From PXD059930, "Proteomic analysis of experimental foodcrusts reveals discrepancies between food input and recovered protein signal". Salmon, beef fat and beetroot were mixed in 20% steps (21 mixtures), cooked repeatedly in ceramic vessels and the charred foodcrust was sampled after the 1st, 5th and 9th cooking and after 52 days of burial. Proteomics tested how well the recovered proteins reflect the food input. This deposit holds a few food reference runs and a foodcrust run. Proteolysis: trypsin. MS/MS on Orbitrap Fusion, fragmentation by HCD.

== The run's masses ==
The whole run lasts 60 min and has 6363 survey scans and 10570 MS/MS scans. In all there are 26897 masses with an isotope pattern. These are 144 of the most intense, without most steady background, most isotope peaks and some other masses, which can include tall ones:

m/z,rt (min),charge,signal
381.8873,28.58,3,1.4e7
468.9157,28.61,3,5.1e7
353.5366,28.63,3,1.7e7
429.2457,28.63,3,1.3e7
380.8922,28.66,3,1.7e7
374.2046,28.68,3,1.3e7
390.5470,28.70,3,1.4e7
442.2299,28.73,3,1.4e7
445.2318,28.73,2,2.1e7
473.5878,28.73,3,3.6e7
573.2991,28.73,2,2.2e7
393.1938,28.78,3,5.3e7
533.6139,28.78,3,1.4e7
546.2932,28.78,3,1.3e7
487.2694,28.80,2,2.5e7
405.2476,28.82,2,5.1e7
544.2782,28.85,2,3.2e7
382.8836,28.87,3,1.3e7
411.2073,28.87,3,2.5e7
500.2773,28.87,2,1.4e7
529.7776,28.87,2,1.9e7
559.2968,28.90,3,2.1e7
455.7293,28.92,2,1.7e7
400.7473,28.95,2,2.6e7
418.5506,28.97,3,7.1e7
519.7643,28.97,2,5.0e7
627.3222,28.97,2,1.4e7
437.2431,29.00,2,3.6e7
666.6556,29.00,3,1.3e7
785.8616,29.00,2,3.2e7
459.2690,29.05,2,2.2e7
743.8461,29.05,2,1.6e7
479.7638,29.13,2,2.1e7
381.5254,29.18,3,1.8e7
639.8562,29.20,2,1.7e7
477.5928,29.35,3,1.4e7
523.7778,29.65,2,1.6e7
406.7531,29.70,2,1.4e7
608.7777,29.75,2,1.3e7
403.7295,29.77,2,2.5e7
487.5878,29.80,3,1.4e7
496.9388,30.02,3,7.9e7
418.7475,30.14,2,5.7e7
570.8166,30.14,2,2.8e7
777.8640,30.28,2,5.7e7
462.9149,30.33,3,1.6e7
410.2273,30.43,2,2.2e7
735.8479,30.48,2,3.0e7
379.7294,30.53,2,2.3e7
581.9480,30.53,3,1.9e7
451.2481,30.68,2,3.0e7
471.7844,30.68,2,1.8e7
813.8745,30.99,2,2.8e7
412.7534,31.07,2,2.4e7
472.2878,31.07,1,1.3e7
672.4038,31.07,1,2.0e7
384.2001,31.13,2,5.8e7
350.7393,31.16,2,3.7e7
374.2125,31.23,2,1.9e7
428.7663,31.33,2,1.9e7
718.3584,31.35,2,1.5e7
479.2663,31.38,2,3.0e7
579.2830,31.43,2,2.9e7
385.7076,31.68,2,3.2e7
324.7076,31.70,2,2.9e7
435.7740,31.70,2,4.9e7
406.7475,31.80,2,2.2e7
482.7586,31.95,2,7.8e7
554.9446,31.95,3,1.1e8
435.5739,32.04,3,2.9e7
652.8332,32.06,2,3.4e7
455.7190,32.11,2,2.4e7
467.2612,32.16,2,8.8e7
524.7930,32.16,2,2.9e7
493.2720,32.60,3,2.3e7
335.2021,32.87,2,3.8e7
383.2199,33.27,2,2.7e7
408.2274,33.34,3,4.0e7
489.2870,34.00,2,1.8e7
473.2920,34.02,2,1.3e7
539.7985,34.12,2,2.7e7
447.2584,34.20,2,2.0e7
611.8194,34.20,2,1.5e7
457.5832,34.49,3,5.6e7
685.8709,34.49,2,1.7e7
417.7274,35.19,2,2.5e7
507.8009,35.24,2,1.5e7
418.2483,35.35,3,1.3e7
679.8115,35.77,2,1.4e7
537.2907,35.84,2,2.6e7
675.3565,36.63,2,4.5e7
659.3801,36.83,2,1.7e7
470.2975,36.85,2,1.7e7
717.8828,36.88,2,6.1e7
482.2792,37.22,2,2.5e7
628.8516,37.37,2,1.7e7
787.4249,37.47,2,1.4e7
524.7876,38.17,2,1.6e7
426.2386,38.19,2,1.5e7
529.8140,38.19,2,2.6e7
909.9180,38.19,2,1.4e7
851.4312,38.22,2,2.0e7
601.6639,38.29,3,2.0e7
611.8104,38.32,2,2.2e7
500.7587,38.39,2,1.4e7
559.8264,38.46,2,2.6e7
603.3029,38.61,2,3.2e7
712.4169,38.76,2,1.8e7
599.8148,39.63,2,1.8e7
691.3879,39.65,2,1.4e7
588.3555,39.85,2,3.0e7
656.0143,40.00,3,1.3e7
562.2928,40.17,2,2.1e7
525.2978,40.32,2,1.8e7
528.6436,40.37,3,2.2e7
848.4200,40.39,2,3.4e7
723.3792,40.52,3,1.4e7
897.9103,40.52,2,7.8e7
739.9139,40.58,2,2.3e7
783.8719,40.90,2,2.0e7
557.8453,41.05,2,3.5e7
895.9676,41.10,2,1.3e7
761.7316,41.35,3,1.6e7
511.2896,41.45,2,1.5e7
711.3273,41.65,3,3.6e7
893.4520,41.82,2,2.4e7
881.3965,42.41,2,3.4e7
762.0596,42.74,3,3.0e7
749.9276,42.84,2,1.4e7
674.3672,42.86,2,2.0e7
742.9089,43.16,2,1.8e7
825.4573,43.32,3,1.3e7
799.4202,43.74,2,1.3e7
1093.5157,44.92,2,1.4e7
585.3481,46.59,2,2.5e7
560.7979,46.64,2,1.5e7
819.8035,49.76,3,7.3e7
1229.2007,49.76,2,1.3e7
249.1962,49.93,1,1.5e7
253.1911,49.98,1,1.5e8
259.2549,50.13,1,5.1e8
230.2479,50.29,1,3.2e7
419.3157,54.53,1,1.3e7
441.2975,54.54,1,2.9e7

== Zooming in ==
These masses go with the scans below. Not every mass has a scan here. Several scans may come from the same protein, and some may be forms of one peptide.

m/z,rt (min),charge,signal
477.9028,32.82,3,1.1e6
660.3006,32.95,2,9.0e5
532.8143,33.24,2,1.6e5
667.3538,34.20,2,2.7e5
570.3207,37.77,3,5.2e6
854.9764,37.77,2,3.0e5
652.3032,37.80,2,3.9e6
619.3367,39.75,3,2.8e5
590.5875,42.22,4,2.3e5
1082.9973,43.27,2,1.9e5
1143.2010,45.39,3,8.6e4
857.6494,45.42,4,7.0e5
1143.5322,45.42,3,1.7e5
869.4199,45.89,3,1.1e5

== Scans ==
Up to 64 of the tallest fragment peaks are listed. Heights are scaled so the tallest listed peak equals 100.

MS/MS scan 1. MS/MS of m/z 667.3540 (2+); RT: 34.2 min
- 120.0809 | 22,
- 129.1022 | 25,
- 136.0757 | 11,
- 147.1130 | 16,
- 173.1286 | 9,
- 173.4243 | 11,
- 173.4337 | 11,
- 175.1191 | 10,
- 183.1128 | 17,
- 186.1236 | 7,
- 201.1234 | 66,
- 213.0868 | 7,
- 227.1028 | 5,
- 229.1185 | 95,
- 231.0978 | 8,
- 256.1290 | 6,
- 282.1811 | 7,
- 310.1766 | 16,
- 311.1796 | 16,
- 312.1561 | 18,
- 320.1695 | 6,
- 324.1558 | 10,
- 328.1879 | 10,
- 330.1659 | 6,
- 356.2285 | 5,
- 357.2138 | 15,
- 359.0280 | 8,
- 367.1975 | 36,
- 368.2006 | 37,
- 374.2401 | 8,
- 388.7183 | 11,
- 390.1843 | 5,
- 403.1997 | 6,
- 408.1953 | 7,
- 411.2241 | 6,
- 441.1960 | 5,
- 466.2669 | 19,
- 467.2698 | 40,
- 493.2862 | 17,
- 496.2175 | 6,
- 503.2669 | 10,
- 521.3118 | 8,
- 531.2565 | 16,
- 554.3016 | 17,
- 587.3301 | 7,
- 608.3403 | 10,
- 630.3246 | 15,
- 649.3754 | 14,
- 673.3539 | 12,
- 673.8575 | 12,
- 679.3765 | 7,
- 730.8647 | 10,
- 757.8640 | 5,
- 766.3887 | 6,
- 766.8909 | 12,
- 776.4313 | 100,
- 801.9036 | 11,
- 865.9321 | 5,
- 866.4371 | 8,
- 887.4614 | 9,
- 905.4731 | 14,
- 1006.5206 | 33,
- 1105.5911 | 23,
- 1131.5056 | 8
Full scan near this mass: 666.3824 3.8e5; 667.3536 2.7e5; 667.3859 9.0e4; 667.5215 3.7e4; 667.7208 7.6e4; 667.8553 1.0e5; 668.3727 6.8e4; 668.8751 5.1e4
Potential peptides:
#1 VEVTEPASFQVK - 0.99
From: Single-stranded DNA binding protein Ssb-like OB fold domain-containing protein (BVRB_9g225770, A0A0J8B944)
Ions assigned: [(776.4313, "y7"), (229.1185, "b2"), (201.1234, "a2"), (1006.5206, "y9"), (129.1022, "y1-H2O"), (1105.5911, "y10"), (120.0809, "imm F"), (312.1561, "internal EVT-H2O"), (531.2565, "internal PASFQ"), (310.1766, "b3-H2O"), (147.1130, "y1"), (630.3246, "internal PASFQV"), (357.2138, "y3-NH3"), (905.4731, "y8"), (388.7183, "y7++"), (608.3403, "y5"), (328.1879, "b3"), (887.4614, "y8-H2O"), (231.0978, "internal TE"), (374.2401, "y3"), (521.3118, "y4"), (679.3765, "y6"), (213.0868, "internal TE-H2O"), (330.1659, "internal EVT"), (411.2241, "b4-H2O"), (403.1997, "internal PASF"), (256.1290, "internal PAS"), (227.1028, "internal EP"), (356.2285, "y3-H2O")]

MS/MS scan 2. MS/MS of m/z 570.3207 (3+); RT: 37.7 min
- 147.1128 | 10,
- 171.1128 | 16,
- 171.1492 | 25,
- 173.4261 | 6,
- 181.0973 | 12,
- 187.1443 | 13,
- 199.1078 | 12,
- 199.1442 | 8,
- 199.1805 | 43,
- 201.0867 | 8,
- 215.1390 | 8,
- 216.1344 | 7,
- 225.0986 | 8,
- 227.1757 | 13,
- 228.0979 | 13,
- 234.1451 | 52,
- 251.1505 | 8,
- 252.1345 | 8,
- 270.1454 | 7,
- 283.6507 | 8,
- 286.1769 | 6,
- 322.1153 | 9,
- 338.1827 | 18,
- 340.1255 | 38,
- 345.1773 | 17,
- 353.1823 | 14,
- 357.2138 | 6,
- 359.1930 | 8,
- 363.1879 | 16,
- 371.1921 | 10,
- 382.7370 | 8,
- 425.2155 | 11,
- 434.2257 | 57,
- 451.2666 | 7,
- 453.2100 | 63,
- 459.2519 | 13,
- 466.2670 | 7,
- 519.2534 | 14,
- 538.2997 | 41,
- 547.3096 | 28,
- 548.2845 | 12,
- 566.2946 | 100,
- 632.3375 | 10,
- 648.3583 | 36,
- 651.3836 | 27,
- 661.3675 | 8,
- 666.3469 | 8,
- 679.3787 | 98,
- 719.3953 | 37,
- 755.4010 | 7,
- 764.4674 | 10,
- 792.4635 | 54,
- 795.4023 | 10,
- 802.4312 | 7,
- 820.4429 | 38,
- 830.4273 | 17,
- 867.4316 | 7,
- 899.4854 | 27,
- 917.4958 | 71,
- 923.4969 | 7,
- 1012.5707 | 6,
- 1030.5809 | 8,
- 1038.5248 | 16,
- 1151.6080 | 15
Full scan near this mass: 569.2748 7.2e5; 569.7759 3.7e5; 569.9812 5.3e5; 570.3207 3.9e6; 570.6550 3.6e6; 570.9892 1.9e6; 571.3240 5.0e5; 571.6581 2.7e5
Potential peptides:
#1 LLDSHLIPTATIAESK - 0.99
From: 14-3-3 domain-containing protein (BVRB_6g155820, A0A0J8BBQ5)
Ions assigned: [(566.2946, "b5"), (679.3787, "b6"), (917.4958, "y9"), (453.2100, "internal LDSH"), (434.2257, "y4"), (792.4635, "b7"), (234.1451, "y2"), (199.1805, "a2"), (538.2997, "a5"), (820.4429, "y8"), (340.1255, "internal DSH"), (719.3953, "y7"), (648.3583, "y6"), (547.3096, "y5"), (651.3836, "a6"), (899.4854, "y9-H2O"), (338.1827, "internal SHL"), (345.1773, "y3-H2O"), (171.1128, "internal PT-CO"), (363.1879, "y3"), (227.1757, "b2"), (459.2519, "y9++"), (187.1443, "internal TI-CO"), (199.1078, "internal PT"), (181.0973, "internal PT-H2O"), (548.2845, "b5-H2O"), (147.1128, "y1"), (371.1921, "internal PTAT"), (764.4674, "a7"), (322.1153, "internal DSH-H2O"), (1030.5809, "y10"), (251.1505, "internal HL"), (201.0867, "internal AE"), (225.0986, "internal SH"), (215.1390, "internal TI"), (661.3675, "b6-H2O"), (283.6507, "b5++"), (252.1345, "internal PTA-H2O"), (451.2666, "internal SHLI"), (802.4312, "y8-H2O"), (216.1344, "y2-H2O"), (270.1454, "internal PTA"), (1012.5707, "y10-H2O"), (286.1769, "internal ATI"), (357.2138, "internal ATIA")]

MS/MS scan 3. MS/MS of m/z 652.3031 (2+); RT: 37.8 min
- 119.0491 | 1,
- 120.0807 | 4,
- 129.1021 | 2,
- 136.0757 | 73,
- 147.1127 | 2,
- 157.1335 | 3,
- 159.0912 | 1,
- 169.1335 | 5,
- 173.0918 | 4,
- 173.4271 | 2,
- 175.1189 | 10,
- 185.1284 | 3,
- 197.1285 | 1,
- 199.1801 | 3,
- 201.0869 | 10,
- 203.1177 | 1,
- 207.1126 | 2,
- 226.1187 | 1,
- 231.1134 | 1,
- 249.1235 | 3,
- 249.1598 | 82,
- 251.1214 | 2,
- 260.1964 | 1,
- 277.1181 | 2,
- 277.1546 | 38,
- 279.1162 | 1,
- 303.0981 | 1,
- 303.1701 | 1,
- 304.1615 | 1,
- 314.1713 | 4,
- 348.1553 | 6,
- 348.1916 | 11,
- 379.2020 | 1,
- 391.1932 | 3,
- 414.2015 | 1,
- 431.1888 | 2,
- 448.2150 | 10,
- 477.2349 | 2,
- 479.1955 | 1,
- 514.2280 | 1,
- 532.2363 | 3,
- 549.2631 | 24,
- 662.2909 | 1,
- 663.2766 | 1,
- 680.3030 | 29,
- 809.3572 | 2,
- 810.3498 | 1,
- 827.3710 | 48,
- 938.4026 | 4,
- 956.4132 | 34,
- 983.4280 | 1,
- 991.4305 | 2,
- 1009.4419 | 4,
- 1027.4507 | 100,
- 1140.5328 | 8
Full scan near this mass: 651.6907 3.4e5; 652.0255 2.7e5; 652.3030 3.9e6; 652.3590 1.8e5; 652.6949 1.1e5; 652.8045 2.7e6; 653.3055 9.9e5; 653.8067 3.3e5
Potential peptides:
#1 YLAEFMTGSER - 0.99
From: 14-3-3 domain-containing protein (BVRB_6g155820, A0A0J8BBQ5)
Ions assigned: [(1027.4507, "y9"), (249.1598, "a2"), (136.0757, "imm Y"), (827.3710, "y7"), (277.1546, "b2"), (956.4132, "y8"), (680.3030, "y6"), (549.2631, "y5"), (348.1916, "b3"), (448.2150, "y4"), (175.1189, "y1"), (201.0869, "internal AE"), (1140.5328, "y10"), (348.1553, "internal AEF"), (938.4026, "y8-H2O"), (173.0918, "internal AE-CO"), (1009.4419, "y9-H2O"), (120.0807, "imm F"), (314.1713, "internal LAE"), (532.2363, "y5-NH3"), (185.1284, "internal LA"), (249.1235, "internal EF-CO"), (391.1932, "y3"), (157.1335, "internal LA-CO"), (277.1181, "internal EF"), (251.1214, "internal FM-CO"), (477.2349, "b4"), (431.1888, "y4-NH3"), (809.3572, "y7-H2O"), (663.2766, "y6-NH3"), (279.1162, "internal FM"), (514.2280, "y9++"), (810.3498, "y7-NH3"), (479.1955, "internal AEFM"), (662.2909, "y6-H2O"), (304.1615, "y2")]

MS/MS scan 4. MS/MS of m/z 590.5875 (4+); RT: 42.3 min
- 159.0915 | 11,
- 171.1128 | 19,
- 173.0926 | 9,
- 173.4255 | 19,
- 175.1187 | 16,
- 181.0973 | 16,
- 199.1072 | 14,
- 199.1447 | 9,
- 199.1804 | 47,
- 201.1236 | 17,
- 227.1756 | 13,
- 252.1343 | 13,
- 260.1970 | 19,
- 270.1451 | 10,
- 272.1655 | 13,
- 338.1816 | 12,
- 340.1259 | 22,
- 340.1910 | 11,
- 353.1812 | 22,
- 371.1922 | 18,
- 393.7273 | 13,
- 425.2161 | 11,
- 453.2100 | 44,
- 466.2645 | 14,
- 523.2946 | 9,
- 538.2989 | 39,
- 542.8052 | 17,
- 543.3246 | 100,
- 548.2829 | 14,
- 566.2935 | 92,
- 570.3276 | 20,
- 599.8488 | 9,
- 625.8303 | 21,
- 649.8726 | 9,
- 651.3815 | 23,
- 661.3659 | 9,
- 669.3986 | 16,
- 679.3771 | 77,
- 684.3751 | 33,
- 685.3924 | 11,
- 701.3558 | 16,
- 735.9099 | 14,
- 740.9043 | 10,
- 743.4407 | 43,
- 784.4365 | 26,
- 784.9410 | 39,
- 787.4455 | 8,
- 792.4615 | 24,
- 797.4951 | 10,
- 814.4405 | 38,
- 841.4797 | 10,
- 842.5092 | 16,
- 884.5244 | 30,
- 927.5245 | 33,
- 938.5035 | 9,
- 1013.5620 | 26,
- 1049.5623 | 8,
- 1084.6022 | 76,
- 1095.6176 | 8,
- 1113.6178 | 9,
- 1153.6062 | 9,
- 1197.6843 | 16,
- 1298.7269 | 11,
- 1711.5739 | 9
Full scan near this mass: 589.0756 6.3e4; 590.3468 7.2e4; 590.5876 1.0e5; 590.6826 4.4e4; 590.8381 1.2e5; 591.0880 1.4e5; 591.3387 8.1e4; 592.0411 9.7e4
Compared with scan 2, the neutral mass is about 650.38 Da heavier. Recurring here: scan 2's b2, b5, b6 and b7. Moved by the same mass: scan 2's y1 to 797.4951 (y6 here), y2 to 884.5244 (y7 here), y3 to 1013.5620 (y8 here), y4 to 1084.6022 (y9 here), y5 to 1197.6843 (y10 here).
Potential peptides:
#1 LLDSHLIPTATIAESKVFYLK - 0.99
From: 14-3-3 domain-containing protein (BVRB_6g155820, A0A0J8BBQ5)
Ions assigned: [(566.2935, "b5"), (679.3771, "b6"), (1084.6022, "y9"), (199.1804, "a2"), (453.2100, "internal LDSH"), (538.2989, "a5"), (784.9410, "y14++ iso1"), (884.5244, "y7"), (784.4365, "y14++"), (1013.5620, "y8"), (792.4615, "b7"), (651.3815, "a6"), (340.1259, "internal DSH"), (570.3276, "y4"), (171.1128, "internal PT-CO"), (260.1970, "y2"), (371.1922, "internal PTAT"), (542.8052, "y9++"), (1197.6843, "y10"), (669.3986, "y5"), (181.0973, "internal PT-H2O"), (735.9099, "y13++"), (199.1072, "internal PT"), (548.2829, "b5-H2O"), (227.1756, "b2"), (252.1343, "internal PTA-H2O"), (338.1816, "internal SHL"), (340.1910, "b6++"), (685.3924, "y12++"), (1298.7269, "y11"), (270.1451, "internal PTA"), (797.4951, "y6"), (649.8726, "y11++"), (523.2946, "y14+++"), (173.0926, "internal TA"), (661.3659, "b6-H2O")]

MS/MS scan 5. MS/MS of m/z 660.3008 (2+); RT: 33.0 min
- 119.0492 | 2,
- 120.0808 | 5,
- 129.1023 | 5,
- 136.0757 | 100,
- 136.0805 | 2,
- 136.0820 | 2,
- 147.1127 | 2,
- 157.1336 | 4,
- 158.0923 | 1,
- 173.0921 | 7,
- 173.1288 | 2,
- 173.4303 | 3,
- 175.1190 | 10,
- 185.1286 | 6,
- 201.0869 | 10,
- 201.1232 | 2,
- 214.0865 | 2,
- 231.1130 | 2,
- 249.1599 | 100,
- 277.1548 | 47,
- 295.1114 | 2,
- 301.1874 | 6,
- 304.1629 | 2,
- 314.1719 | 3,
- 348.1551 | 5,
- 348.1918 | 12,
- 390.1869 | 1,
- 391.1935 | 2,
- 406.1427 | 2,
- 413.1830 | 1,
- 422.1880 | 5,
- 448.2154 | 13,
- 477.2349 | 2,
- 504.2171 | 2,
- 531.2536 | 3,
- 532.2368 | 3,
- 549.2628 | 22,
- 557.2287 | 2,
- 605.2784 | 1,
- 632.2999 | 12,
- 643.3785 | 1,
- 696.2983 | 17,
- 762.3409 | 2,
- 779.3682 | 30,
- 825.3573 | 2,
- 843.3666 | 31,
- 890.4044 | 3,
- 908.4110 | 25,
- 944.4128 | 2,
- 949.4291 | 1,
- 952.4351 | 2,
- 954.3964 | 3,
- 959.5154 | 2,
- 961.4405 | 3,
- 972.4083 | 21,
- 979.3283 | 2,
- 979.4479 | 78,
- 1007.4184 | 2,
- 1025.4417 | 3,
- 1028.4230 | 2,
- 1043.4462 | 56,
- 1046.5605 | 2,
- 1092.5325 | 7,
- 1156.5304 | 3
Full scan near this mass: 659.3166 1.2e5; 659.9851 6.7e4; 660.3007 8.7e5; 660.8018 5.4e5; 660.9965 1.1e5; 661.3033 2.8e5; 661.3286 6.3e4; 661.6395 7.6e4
Relative to scan 3, this peptide measures about 16.00 Da heavier. Shared peaks include that scan's b2, b3, b4, y1, y2, y3, y4 and y5. Moved by the same mass: that scan's y6 to 696.2983, y7 to 843.3666, y8 to 972.4083, y9 to 1043.4462, y10 to 1156.5304.
Potential peptides:
#1 YLAEFM(+15.99)TGSER - 0.99
From: 14-3-3 domain-containing protein (BVRB_6g155820, A0A0J8BBQ5)
Ions assigned: [(249.1599, "a2"), (136.0757, "imm Y"), (979.4479, "y9-CH4SO"), (1043.4462, "y9"), (277.1548, "b2"), (843.3666, "y7"), (779.3682, "y7-CH4SO"), (908.4110, "y8-CH4SO"), (549.2628, "y5"), (972.4083, "y8"), (696.2983, "y6"), (448.2154, "y4"), (632.2999, "y6-CH4SO"), (348.1918, "b3"), (175.1190, "y1"), (201.0869, "internal AE"), (1092.5325, "y10-CH4SO"), (173.0921, "internal AE-CO"), (185.1286, "internal LA"), (120.0808, "imm F"), (422.1880, "y7++"), (348.1551, "internal AEF"), (157.1336, "internal LA-CO"), (532.2368, "y5-NH3"), (531.2536, "y5-H2O"), (954.3964, "y8-H2O"), (1025.4417, "y9-H2O"), (314.1719, "internal LAE"), (1156.5304, "y10"), (391.1935, "y3"), (295.1114, "internal FM(+15.99)"), (825.3573, "y7-H2O"), (477.2349, "b4"), (304.1629, "y2"), (952.4351, "b9-CH4SO"), (390.1869, "y7-CH4SO++"), (413.1830, "y7-H2O++"), (158.0923, "y1-NH3")]

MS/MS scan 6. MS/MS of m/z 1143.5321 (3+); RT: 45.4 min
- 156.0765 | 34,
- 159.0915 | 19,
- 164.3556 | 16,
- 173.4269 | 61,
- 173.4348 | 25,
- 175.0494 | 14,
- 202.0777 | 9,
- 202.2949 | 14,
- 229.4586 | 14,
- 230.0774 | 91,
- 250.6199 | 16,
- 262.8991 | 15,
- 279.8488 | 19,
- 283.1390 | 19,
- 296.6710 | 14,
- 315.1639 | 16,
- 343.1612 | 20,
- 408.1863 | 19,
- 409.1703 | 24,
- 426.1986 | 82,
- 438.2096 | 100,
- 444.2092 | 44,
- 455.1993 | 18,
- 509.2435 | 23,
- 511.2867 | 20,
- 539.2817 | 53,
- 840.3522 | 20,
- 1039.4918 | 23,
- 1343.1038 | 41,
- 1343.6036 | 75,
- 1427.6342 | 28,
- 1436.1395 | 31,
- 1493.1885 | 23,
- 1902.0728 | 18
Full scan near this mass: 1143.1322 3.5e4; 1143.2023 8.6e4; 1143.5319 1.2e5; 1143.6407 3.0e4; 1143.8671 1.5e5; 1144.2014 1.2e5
Potential peptides:
#1 DNLTLWTSDNTDEVGDEIKELAKDESAPGQH with an M+1 precursor - 0.90
From: 14-3-3 domain-containing protein (BVRB_6g155820, A0A0J8BBQ5)
Ions assigned: [(438.2096, "y4"), (230.0774, "b2"), (426.1986, "b4-H2O"), (1343.6036, "b24-NH3++"), (539.2817, "b5-H2O"), (444.2092, "b4"), (1343.1038, "y25++"), (156.0765, "y1"), (1436.1395, "y26++"), (1427.6342, "y26-NH3++"), (1039.4918, "y10"), (509.2435, "y5"), (840.3522, "y8"), (343.1612, "b3"), (283.1390, "internal PGQ"), (159.0915, "imm W"), (315.1639, "a3")]

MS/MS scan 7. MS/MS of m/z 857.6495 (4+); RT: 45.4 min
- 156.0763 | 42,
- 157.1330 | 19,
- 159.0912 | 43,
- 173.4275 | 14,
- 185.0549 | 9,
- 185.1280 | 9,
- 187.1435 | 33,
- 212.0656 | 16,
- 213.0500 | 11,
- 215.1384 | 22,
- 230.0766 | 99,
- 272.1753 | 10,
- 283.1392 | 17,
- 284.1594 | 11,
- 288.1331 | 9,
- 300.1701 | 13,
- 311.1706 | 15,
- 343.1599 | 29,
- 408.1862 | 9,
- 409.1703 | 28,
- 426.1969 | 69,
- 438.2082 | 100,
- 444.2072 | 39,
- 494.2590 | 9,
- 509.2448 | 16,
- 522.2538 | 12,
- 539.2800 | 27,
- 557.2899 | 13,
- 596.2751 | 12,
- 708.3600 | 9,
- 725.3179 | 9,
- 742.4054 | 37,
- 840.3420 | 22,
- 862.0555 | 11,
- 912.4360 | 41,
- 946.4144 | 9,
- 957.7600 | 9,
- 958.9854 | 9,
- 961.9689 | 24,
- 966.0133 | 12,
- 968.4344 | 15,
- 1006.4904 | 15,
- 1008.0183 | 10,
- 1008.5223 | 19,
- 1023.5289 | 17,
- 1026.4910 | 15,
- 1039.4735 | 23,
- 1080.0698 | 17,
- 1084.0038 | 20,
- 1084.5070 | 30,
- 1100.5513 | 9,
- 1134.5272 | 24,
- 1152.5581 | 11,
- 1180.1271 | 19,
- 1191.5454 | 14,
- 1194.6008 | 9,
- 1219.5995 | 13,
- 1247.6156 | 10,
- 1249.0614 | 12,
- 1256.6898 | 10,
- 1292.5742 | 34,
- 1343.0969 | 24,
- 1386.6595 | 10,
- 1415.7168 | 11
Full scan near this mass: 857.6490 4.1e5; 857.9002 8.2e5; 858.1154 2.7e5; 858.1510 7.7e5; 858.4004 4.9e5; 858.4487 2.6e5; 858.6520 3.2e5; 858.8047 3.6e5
Potential peptides:
#1 DNLTLWTSDNTDEVGDEIKELAKDESAPGQH - 0.99
From: 14-3-3 domain-containing protein (BVRB_6g155820, A0A0J8BBQ5)
Ions assigned: [(438.2082, "y4"), (230.0766, "b2"), (426.1969, "b4-H2O"), (159.0912, "imm W"), (156.0763, "y1"), (912.4360, "y17++"), (444.2072, "b4"), (1292.5742, "y24++"), (187.1435, "internal LT-CO"), (1084.5070, "y20++ iso1"), (343.1599, "b3"), (539.2800, "b5-H2O"), (1343.0969, "y25++"), (1134.5272, "y21++"), (961.9689, "y18++"), (1039.4735, "y10"), (840.3420, "y8"), (215.1384, "internal LT"), (1084.0038, "y20++"), (157.1330, "internal LA-CO"), (283.1392, "internal PGQ"), (212.0656, "b2-H2O"), (509.2448, "y5"), (968.4344, "y9"), (1026.4910, "y19++"), (1191.5454, "y22++"), (300.1701, "internal LW"), (557.2899, "b5"), (1249.0614, "y23++"), (596.2751, "y6"), (213.0500, "b2-NH3"), (1152.5581, "y11"), (862.0555, "y24+++"), (272.1753, "internal LW-CO"), (288.1331, "internal WT"), (185.1280, "internal LA"), (957.7600, "y26+++"), (725.3179, "y7")]

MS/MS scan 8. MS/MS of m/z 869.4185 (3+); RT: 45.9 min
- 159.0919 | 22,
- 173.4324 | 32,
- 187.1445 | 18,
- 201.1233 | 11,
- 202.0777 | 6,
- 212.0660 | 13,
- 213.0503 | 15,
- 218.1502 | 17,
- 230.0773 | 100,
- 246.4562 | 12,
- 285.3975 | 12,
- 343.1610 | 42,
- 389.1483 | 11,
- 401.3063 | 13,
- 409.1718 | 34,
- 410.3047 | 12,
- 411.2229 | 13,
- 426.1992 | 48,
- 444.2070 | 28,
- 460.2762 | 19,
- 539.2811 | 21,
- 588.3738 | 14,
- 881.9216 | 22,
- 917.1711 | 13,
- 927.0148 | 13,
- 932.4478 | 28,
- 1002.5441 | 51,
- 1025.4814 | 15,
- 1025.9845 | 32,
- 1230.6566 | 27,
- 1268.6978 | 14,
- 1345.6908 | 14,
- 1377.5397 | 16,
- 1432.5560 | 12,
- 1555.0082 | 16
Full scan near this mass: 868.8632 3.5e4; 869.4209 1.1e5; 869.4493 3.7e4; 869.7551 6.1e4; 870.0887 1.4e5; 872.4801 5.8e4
Against scan 7, the neutral mass is about 821.34 Da lighter. Shared peaks include that scan's b2, b3 and b4. Shifted by that mass, divided by the ion's charge: scan 7's y24++ to 881.9216 (y16++ here), y25++ to 932.4478 (y17++ here).
Potential peptides:
#1 DNLTLWTSDNTDEVGDEIKELAK - 0.99
From: 14-3-3 domain-containing protein (BVRB_6g155820, A0A0J8BBQ5)
Ions assigned: [(230.0773, "b2"), (1002.5441, "y9"), (426.1992, "b4-H2O"), (343.1610, "b3"), (1025.9845, "y18++ iso1"), (932.4478, "y17++"), (444.2070, "b4"), (1230.6566, "y11"), (159.0919, "imm W"), (881.9216, "y16++"), (539.2811, "b5-H2O"), (460.2762, "y4"), (218.1502, "y2"), (1025.4814, "y18++"), (213.0503, "b2-NH3"), (588.3738, "y5"), (1345.6908, "y12"), (212.0660, "b2-H2O"), (201.1233, "y2-NH3")]

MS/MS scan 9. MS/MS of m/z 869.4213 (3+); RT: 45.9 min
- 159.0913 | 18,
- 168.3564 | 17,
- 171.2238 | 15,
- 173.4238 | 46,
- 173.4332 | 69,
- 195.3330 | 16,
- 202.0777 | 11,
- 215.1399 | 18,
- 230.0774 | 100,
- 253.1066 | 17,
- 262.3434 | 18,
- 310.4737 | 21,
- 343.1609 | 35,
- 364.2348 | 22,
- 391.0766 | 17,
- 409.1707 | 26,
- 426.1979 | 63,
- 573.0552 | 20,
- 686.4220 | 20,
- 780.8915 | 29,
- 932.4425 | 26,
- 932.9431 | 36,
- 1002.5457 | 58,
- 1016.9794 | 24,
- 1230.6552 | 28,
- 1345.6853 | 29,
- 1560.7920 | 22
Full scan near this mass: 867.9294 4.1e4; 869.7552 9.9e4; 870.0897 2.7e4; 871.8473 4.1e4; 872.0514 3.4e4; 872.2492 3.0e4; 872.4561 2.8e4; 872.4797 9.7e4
Same precursor as scan 8 and at about the same time. The peaks in common include scan 8's b2, b3, y9, y11, y12 and y17++.
Potential peptides:
#1 DNLTLWTSDNTDEVGDEIKELAK - 0.90
From: 14-3-3 domain-containing protein (BVRB_6g155820, A0A0J8BBQ5)
Ions assigned: [(230.0774, "b2"), (426.1979, "b4-H2O"), (1002.5457, "y9"), (932.9431, "y17++ iso1"), (343.1609, "b3"), (780.8915, "y14++"), (1345.6853, "y12"), (1230.6552, "y11"), (932.4425, "y17++"), (1016.9794, "y18-NH3++"), (159.0913, "imm W"), (215.1399, "internal LT")]

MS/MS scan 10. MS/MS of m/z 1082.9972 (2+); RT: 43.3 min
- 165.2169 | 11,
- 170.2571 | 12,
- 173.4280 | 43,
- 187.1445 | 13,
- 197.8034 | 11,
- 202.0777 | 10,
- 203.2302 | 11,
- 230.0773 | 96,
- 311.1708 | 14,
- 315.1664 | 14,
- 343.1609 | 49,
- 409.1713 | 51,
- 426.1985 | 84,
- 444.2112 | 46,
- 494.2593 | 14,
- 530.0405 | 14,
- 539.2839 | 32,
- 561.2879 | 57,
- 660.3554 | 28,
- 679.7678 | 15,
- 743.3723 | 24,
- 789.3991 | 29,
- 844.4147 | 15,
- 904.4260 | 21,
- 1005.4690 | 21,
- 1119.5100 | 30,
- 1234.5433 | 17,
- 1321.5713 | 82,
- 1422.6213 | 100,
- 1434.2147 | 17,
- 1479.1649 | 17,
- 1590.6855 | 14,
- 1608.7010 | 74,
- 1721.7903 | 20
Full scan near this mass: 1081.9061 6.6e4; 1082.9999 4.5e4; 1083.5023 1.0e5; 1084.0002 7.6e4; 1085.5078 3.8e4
Against scan 8, the neutral mass is about 441.25 Da lighter. The peaks in common include that scan's b2, b3 and b4. Shifted by that mass: scan 8's y9 to 561.2879 (y5 here), y11 to 789.3991 (y7 here), y12 to 904.4260 (y8 here).
Potential peptides:
#1 DNLTLWTSDNTDEVGDEIK - 0.99
From: 14-3-3 domain-containing protein (BVRB_6g155820, A0A0J8BBQ5)
Ions assigned: [(1422.6213, "y13"), (230.0773, "b2"), (426.1985, "b4-H2O"), (1321.5713, "y12"), (1608.7010, "y14"), (561.2879, "y5"), (343.1609, "b3"), (444.2112, "b4"), (539.2839, "b5-H2O"), (1119.5100, "y10"), (789.3991, "y7"), (660.3554, "y6"), (743.3723, "b6"), (904.4260, "y8"), (1005.4690, "y9"), (1721.7903, "y15"), (1234.5433, "y11"), (844.4147, "b7"), (1590.6855, "y14-H2O"), (315.1664, "a3")]

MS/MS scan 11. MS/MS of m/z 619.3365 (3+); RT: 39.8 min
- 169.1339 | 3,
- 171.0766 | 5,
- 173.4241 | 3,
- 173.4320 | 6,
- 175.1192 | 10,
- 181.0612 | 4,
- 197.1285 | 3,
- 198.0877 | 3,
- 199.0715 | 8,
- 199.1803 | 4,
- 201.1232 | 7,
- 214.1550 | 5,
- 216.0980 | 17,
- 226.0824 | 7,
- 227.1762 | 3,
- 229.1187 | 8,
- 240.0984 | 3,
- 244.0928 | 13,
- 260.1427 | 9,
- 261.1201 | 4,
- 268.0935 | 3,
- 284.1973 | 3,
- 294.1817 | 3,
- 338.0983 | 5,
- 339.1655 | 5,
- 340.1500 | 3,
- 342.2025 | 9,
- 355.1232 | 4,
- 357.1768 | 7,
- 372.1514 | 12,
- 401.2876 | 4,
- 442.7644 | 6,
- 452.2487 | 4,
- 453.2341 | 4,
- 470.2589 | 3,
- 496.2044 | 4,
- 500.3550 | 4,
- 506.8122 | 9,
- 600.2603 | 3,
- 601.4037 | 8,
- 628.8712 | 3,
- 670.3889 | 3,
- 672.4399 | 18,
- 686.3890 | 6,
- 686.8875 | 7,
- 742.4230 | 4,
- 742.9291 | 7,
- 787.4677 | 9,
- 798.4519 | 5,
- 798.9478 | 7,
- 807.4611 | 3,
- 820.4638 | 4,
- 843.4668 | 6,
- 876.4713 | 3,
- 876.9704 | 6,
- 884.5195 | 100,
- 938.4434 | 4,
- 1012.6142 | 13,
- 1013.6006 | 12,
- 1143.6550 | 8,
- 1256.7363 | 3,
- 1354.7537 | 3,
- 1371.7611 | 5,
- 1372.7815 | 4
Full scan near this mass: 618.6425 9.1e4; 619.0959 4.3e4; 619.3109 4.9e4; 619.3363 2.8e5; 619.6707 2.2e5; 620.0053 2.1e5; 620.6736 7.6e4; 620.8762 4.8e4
Potential peptides:
#1 NEQIDLMKPDATVILR - 0.99
From: Single-stranded DNA binding protein Ssb-like OB fold domain-containing protein (BVRB_9g225770, A0A0J8B944)
Ions assigned: [(884.5195, "y8"), (672.4399, "y6"), (216.0980, "a2"), (1012.6142, "y9"), (244.0928, "b2"), (372.1514, "b3"), (175.1192, "y1"), (342.2025, "internal IDL"), (787.4677, "y7"), (260.1427, "internal MK"), (506.8122, "y9++"), (229.1187, "internal ID"), (1143.6550, "y10"), (601.4037, "y5"), (357.1768, "internal QID"), (798.9478, "y14-NH3++ iso1"), (226.0824, "b2-H2O"), (201.1232, "internal TV"), (686.8875, "y12++ iso1"), (742.9291, "y13++"), (442.7644, "y8++"), (686.3890, "y12++"), (798.4519, "y14-NH3++"), (1371.7611, "y12"), (500.3550, "y4"), (355.1232, "b3-NH3"), (401.2876, "y3"), (199.1803, "internal IL-CO"), (1256.7363, "y11"), (470.2589, "internal QIDL"), (227.1762, "internal IL"), (628.8712, "y11++"), (600.2603, "b5")]

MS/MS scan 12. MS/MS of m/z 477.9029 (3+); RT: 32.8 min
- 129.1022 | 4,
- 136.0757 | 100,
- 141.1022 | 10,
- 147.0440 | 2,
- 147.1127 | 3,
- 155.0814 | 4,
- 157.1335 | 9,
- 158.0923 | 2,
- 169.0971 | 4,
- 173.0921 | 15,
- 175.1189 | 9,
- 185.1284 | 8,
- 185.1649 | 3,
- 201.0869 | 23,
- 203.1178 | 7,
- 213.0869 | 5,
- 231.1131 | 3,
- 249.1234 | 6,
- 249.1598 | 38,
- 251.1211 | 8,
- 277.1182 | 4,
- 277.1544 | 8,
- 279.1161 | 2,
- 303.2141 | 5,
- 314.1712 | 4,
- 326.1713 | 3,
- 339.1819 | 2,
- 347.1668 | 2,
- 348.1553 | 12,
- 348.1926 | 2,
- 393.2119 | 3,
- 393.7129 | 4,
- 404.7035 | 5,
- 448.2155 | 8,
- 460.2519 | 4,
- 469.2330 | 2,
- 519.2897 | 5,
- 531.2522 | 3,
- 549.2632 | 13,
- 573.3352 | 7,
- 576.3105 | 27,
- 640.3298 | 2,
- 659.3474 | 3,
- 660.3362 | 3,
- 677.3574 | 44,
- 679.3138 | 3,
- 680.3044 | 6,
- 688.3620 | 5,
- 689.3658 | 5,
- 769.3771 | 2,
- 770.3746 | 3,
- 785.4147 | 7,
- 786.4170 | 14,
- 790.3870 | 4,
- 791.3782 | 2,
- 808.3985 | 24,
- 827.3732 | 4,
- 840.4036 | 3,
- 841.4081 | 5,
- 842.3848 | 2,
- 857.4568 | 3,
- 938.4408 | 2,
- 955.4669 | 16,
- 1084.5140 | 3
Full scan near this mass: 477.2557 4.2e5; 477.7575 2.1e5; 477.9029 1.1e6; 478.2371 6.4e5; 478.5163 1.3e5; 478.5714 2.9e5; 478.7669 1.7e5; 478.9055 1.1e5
Against scan 3, this peptide measures about 128.10 Da heavier. The peaks in common include that scan's b2 and b3. Shifted by that mass: that scan's y1 to 303.2141 (y2 here), y3 to 519.2897 (y4 here), y4 to 576.3105 (y5 here), y5 to 677.3574 (y6 here), y6 to 808.3985 (y7 here).
Potential peptides:
#1 YLAEFMTGSERK - 0.99
From: 14-3-3 domain-containing protein (BVRB_6g155820, A0A0J8BBQ5)
Ions assigned: [(136.0757, "imm Y"), (677.3574, "y6"), (249.1598, "a2"), (576.3105, "y5"), (808.3985, "y7"), (201.0869, "internal AE"), (955.4669, "y8"), (173.0921, "internal AE-CO"), (348.1553, "internal AEF"), (157.1335, "internal LA-CO"), (277.1544, "b2"), (185.1284, "internal LA"), (251.1211, "internal FM-CO"), (249.1234, "internal EF-CO"), (303.2141, "y2"), (519.2897, "y4"), (404.7035, "y7++"), (790.3870, "y7-H2O"), (277.1182, "internal EF"), (129.1022, "y1-H2O"), (314.1712, "internal LAE"), (659.3474, "y6-H2O"), (147.1127, "y1"), (1084.5140, "y9"), (660.3362, "y6-NH3"), (279.1161, "internal FM"), (339.1819, "y6++"), (791.3782, "y7-NH3"), (938.4408, "y8-NH3"), (469.2330, "y8-H2O++"), (348.1926, "b3")]

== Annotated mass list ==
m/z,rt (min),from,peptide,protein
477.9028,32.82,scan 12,YLAEFMTGSERK,14-3-3 domain-containing protein (A0A0J8BBQ5)
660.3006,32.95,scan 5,YLAEFM(+15.99)TGSER,14-3-3 domain-containing protein (A0A0J8BBQ5)
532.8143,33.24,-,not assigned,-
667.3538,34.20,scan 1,VEVTEPASFQVK,Single-stranded DNA binding protein Ssb-like OB fold domain-containing protein (A0A0J8B944)
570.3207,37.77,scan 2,LLDSHLIPTATIAESK,14-3-3 domain-containing protein (A0A0J8BBQ5)
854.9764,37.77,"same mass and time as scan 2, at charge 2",LLDSHLIPTATIAESK,14-3-3 domain-containing protein (A0A0J8BBQ5)
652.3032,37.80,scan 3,YLAEFMTGSER,14-3-3 domain-containing protein (A0A0J8BBQ5)
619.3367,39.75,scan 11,NEQIDLMKPDATVILR,Single-stranded DNA binding protein Ssb-like OB fold domain-containing protein (A0A0J8B944)
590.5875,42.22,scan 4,LLDSHLIPTATIAESKVFYLK,14-3-3 domain-containing protein (A0A0J8BBQ5)
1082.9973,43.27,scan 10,DNLTLWTSDNTDEVGDEIK,14-3-3 domain-containing protein (A0A0J8BBQ5)
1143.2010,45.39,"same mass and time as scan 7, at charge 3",DNLTLWTSDNTDEVGDEIKELAKDESAPGQH,14-3-3 domain-containing protein (A0A0J8BBQ5)
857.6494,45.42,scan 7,DNLTLWTSDNTDEVGDEIKELAKDESAPGQH,14-3-3 domain-containing protein (A0A0J8BBQ5)
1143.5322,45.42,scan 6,DNLTLWTSDNTDEVGDEIKELAKDESAPGQH with an M+1 precursor,14-3-3 domain-containing protein (A0A0J8BBQ5)
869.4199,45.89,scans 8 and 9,DNLTLWTSDNTDEVGDEIKELAK,14-3-3 domain-containing protein (A0A0J8BBQ5)

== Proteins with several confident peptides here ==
- Scans 1 and 11: 2 peptides of Single-stranded DNA binding protein Ssb-like OB fold domain-containing protein (BVRB_9g225770, A0A0J8B944). These scans cover residues 106-121 and 142-153 of its 171 residues.
- Scans 2, 3, 4, 5, 6, 7, 8, 9, 10 and 12: 7 peptides of 14-3-3 domain-containing protein (BVRB_6g155820, A0A0J8BBQ5). These scans cover residues 109-129, 137-148 and 232-262 of its 262 residues.